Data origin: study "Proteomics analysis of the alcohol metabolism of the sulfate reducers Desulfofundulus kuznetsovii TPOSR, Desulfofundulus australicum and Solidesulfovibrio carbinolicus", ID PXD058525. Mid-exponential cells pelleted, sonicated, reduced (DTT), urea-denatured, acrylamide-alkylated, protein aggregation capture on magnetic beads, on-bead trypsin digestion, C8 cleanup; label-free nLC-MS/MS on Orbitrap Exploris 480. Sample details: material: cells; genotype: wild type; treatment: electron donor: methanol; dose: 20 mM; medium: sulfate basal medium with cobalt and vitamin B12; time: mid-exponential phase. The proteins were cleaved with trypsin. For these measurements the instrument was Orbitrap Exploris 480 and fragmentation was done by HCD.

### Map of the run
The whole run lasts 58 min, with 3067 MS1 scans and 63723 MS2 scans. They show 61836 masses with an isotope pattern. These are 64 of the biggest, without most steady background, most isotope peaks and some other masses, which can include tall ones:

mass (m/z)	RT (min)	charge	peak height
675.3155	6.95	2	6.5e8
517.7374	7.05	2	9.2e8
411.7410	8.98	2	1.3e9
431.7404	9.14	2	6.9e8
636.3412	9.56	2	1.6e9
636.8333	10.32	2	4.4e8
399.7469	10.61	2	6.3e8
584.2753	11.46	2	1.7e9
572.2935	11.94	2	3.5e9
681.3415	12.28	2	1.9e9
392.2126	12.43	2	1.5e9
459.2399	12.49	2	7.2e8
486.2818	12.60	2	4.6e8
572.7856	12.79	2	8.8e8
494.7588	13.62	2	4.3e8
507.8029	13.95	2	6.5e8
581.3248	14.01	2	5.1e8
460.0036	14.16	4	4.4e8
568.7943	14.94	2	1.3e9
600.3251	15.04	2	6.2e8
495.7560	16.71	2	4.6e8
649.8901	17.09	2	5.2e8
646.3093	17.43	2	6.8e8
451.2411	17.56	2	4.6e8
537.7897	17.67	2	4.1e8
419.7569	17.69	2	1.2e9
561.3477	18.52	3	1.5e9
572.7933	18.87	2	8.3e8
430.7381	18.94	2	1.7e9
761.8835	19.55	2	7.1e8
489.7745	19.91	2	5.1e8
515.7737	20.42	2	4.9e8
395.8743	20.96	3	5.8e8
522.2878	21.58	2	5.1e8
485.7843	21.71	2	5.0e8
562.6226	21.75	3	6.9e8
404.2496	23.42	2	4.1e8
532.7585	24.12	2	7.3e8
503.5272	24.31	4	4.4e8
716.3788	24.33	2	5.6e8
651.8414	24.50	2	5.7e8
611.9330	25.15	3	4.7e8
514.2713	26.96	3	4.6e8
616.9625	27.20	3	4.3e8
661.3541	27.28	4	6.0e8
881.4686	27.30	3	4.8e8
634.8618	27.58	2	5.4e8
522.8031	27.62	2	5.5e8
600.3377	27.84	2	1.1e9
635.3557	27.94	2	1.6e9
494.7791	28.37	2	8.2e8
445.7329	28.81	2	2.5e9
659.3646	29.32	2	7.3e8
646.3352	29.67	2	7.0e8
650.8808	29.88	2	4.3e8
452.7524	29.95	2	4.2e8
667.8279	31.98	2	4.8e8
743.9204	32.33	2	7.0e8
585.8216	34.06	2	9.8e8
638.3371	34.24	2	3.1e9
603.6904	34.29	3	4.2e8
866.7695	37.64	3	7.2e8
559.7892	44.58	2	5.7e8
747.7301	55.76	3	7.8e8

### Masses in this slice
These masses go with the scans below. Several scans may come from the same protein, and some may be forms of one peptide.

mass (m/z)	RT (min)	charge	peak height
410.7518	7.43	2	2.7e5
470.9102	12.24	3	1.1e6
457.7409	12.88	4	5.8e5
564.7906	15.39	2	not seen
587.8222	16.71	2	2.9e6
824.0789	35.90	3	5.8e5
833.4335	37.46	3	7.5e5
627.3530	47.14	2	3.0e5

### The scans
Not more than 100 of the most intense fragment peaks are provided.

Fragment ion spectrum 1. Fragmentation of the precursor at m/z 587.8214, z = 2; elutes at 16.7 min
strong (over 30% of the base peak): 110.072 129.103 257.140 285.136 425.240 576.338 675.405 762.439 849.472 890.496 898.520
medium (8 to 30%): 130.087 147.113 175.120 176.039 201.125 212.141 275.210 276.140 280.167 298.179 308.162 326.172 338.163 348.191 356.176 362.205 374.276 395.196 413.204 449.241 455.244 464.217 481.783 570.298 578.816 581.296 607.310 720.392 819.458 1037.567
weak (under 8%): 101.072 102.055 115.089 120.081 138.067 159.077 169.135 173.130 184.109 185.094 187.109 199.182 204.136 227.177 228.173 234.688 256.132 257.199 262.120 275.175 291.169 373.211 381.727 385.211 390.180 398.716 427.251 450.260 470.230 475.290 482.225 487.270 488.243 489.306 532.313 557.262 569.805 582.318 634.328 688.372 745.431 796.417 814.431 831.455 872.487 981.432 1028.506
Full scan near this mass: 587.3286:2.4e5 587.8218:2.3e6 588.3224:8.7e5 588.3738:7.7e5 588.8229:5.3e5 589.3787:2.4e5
Explained peaks: y(1) 147.113 | y(2) 204.136 | y(3) 291.169 | y(4) 348.191 | y(5) 449.241 | y(7) 607.310 | y(8) 720.392 | y(9) 819.458 | y(10) 890.496 | y(11) 1037.567 | b(2) 285.136 | b(3) 356.176 | b(4) 455.244 | y(1)-H2O 129.103 | y(1)-NH3 130.087 | y(2)-NH3 187.109 | y(10)-H2O 872.487 | b(3)-H2O 338.163 | a(2) 257.140 | a(4) 427.251 | precursor-H2O²⁺ 578.816 | int LGTT 373.211 | Imm-H 110.072 | Imm-F 120.081
Leading candidate: HFAVLGTTGSGK
Estimated confidence: confident

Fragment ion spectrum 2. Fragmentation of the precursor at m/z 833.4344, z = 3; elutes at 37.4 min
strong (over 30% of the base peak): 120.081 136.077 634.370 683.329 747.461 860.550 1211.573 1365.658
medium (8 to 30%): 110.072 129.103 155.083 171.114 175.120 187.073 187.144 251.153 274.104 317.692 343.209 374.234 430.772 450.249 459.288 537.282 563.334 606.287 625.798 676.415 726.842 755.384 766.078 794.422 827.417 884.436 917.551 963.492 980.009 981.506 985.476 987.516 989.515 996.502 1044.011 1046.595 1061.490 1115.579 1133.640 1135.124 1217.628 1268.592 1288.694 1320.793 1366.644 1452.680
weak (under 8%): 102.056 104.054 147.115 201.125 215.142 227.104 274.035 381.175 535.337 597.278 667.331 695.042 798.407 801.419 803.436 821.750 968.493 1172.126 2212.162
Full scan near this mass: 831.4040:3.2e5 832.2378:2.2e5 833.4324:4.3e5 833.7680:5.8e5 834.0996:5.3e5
Explained peaks: y(1) 175.120 | y(4) 537.282 | y(6) 755.384 | y(7) 884.436 | y(8) 985.476 | y(10) 1211.573 | y(10)²⁺ 606.287 | y(11) 1268.592 | y(12) 1365.658 | y(12)²⁺ 683.329 | y(13) 1452.680 | y(13)²⁺ 726.842 | y(18)²⁺ 968.493 | b(2) 251.153 | b(4) 450.249 | b(5) 563.334 | b(6) 634.370 | b(6)²⁺ 317.692 | b(7) 747.461 | b(7)²⁺ 374.234 | b(8) 860.550 | b(8)²⁺ 430.772 | b(9) 917.551 | b(9)²⁺ 459.288 | b(10) 1046.595 | b(11) 1133.640 | b(19)²⁺ 981.506 | y(5)-NH3 667.331 | y(10)-H2O²⁺ 597.278 | y(11)-H2O²⁺ 625.798 | y(21)-H2O²⁺ 1115.579 | y(22)-H2O²⁺ 1172.126 | a(5) 535.337 | precursor-H2O³⁺ 827.417 | int PG 155.083 | int LG 171.114 | int GE 187.073 | int PE 227.104 | int GES 274.104 | Imm-E 102.056 | Imm-H 110.072 | Imm-F 120.081
Leading candidate: HLAQLALLGESPGPETEAFSFQR
Estimated confidence: confident

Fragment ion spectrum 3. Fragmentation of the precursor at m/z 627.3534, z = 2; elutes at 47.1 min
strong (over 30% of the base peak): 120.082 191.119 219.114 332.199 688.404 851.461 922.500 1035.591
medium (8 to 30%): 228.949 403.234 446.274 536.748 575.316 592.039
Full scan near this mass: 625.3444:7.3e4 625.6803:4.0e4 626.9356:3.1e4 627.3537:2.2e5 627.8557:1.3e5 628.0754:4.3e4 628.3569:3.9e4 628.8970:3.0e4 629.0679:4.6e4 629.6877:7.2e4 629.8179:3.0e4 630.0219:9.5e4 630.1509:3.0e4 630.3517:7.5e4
Explained peaks: y(4) 446.274 | y(5) 575.316 | y(6) 688.404 | y(7) 851.461 | y(8) 922.500 | y(9) 1035.591 | b(2) 219.114 | b(3) 332.199 | b(4) 403.234 | a(2) 191.119 | Imm-F 120.082
Leading candidate: AFLAYLESLAR
Estimated confidence: confident

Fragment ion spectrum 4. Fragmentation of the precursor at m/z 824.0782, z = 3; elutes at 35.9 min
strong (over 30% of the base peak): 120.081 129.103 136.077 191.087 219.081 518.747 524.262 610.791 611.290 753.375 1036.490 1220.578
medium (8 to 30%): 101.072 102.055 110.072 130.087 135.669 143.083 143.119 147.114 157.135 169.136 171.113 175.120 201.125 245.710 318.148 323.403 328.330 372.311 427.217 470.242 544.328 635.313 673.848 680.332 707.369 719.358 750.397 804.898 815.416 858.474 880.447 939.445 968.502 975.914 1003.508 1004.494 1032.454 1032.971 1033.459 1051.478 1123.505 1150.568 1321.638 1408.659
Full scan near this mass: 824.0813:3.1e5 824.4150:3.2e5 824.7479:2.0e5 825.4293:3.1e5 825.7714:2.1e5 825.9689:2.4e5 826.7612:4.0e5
Explained peaks: y(1) 175.120 | y(4) 524.262 | y(5) 611.290 | y(7) 753.375 | y(9) 939.445 | y(10) 1036.490 | y(10)²⁺ 518.747 | y(11) 1123.505 | y(12) 1220.578 | y(12)²⁺ 610.791 | y(13) 1321.638 | y(14) 1408.659 | y(16)²⁺ 804.898 | y(20)²⁺ 1003.508 | b(2) 219.081 | b(3) 318.148 | b(6) 635.313 | a(2) 191.087 | int AA 143.083 | int GL-CO 143.119 | int GL 171.113 | int SL 201.125 | Imm-Q 101.072 | Imm-E 102.055 | Imm-H 110.072 | Imm-F 120.081
Leading candidate: SMVFGLVQSLSTPSPGEAASPHDR
Estimated confidence: confident

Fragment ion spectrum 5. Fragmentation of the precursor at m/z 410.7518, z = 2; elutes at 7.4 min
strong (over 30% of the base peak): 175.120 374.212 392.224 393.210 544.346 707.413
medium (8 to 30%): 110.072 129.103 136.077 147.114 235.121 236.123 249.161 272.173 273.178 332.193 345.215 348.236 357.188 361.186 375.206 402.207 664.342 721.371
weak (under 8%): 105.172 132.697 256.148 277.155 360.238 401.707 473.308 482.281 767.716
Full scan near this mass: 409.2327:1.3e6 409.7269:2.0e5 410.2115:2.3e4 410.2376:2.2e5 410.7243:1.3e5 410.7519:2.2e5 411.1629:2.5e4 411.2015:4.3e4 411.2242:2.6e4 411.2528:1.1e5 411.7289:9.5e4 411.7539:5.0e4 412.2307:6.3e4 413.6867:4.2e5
Explained peaks: y(1) 147.114 | y(3) 345.215 | y(4) 473.308 | y(5) 544.346 | y(6) 707.413 | b(2) 277.155 | y(1)-H2O 129.103 | a(2) 249.161 | Imm-Y 136.077
Leading candidate: IYAKPTK
Estimated confidence: fairly confident

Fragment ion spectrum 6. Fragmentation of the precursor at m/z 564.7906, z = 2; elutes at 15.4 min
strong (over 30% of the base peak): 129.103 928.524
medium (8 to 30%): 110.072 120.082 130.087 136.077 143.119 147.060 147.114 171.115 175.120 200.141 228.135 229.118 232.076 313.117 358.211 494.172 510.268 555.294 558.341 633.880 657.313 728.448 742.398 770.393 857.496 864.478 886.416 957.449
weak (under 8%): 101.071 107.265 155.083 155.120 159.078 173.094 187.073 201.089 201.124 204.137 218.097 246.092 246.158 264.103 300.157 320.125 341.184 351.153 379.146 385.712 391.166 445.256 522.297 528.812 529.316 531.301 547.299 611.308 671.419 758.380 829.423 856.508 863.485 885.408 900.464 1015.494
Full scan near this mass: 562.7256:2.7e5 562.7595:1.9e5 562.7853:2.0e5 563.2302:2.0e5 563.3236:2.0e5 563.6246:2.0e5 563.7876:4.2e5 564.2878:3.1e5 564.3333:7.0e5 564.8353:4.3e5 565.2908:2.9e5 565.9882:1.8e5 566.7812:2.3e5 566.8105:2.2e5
Explained peaks: y(1) 147.114 | y(4) 510.268 | y(5) 611.308 | y(6) 758.380 | y(7) 829.423 | y(8) 900.464 | y(9) 1015.494 | b(2) 229.118 | b(3) 300.157 | y(1)-H2O 129.103 | y(1)-NH3 130.087 | a(2) 201.124 | Imm-H 110.072 | Imm-F 120.082
Leading candidate: IDAAFTPEHK
Estimated confidence: fairly confident
Looks chimeric with: AKAEGILQAAR, 2+, precursor 564.33. Ions: y(1) 175.120 | b(2) 200.141 | y(2) 246.158 | y(4) 445.256 | y(5) 558.341 | y(6) 671.419 | y(7) 728.448 | y(9) 928.524

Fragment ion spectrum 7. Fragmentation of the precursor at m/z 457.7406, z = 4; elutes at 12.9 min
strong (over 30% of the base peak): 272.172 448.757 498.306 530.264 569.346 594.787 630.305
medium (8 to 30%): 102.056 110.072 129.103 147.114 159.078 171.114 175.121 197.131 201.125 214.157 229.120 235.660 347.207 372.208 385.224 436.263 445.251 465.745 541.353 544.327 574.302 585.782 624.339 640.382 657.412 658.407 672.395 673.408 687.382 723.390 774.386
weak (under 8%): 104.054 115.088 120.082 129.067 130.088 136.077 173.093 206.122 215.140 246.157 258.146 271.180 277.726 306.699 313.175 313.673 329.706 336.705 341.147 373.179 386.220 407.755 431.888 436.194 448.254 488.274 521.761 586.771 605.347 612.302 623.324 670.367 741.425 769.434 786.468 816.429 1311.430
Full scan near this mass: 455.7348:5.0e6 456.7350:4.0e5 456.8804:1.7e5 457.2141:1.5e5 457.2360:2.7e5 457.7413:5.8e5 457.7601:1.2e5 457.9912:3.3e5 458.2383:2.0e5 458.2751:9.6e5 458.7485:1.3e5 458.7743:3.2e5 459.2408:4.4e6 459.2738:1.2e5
Explained peaks: y(1) 175.121 | y(2) 246.157 | y(3) 347.207 | y(7) 774.386 | y(8)²⁺ 465.745 | y(9)²⁺ 530.264 | y(10)²⁺ 594.787 | y(11)²⁺ 630.305 | b(3) 385.224 | b(4) 498.306 | b(5) 569.346 | b(6) 640.382 | b(7) 769.434 | y(10)-H2O²⁺ 585.782 | a(5) 541.353 | Imm-E 102.056
Leading candidate: LRDLAAEERPQSDTAR
Estimated confidence: confident

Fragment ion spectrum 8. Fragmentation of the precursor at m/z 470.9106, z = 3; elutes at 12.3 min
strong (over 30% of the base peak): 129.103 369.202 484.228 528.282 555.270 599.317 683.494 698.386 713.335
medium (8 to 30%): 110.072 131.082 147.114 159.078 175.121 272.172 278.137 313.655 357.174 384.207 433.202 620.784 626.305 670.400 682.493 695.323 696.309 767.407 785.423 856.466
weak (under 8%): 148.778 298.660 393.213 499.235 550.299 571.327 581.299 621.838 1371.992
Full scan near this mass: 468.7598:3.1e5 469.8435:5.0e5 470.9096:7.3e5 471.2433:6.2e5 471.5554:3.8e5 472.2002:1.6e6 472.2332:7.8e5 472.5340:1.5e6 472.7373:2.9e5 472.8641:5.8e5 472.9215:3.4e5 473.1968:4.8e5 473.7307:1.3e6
Explained peaks: y(1) 175.121 | y(3) 369.202 | y(4) 484.228 | y(5) 555.270 | y(5)²⁺ 278.137 | y(6) 626.305 | y(6)²⁺ 313.655 | y(7) 713.335 | y(7)²⁺ 357.174 | b(4) 528.282 | b(5) 599.317 | b(6) 698.386 | b(7) 785.423 | b(7)²⁺ 393.213 | b(8) 856.466 | y(7)-H2O 695.323 | y(7)-NH3 696.309 | b(7)-H2O 767.407 | b(7)-H2O²⁺ 384.207 | a(5) 571.327 | int SA-CO 131.082 | int SA 159.078 | Imm-H 110.072
Leading candidate: RLEEAVSAADGHR
Estimated confidence: confident

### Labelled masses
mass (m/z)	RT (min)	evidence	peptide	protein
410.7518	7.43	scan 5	IYAKPTK	ATPase (A0A4P6HHN9)
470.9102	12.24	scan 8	RLEEAVSAADGHR	Tfp pilus assembly protein PilF (A0A4P6HLI1)
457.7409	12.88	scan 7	LRDLAAEERPQSDTAR	ATPase (A0A4P6HHN9)
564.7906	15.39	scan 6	IDAAFTPEHK	Tfp pilus assembly protein PilF (A0A4P6HLI1)
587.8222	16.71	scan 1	HFAVLGTTGSGK	ATPase (A0A4P6HHN9)
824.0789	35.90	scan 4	SMVFGLVQSLSTPSPGEAASPHDR	ATPase (A0A4P6HHN9)
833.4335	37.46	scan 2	HLAQLALLGESPGPETEAFSFQR	ATPase (A0A4P6HHN9)
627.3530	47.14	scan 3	AFLAYLESLAR	Tfp pilus assembly protein PilF (A0A4P6HLI1)

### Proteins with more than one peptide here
- Scans 1, 2, 4, 5 and 7: 5 peptides of ATPase (C3Y92_05045, A0A4P6HHN9, Solidesulfovibrio carbinolicus). These scans cover residues 42-88, 111-117, 144-155 and 487-502 of its 529 residues.
- Scans 3, 6 and 8: 3 peptides of Tfp pilus assembly protein PilF (C3Y92_11690, A0A4P6HLI1, Solidesulfovibrio carbinolicus). These scans cover residues 99-111, 163-172 and 244-254 of its 284 residues.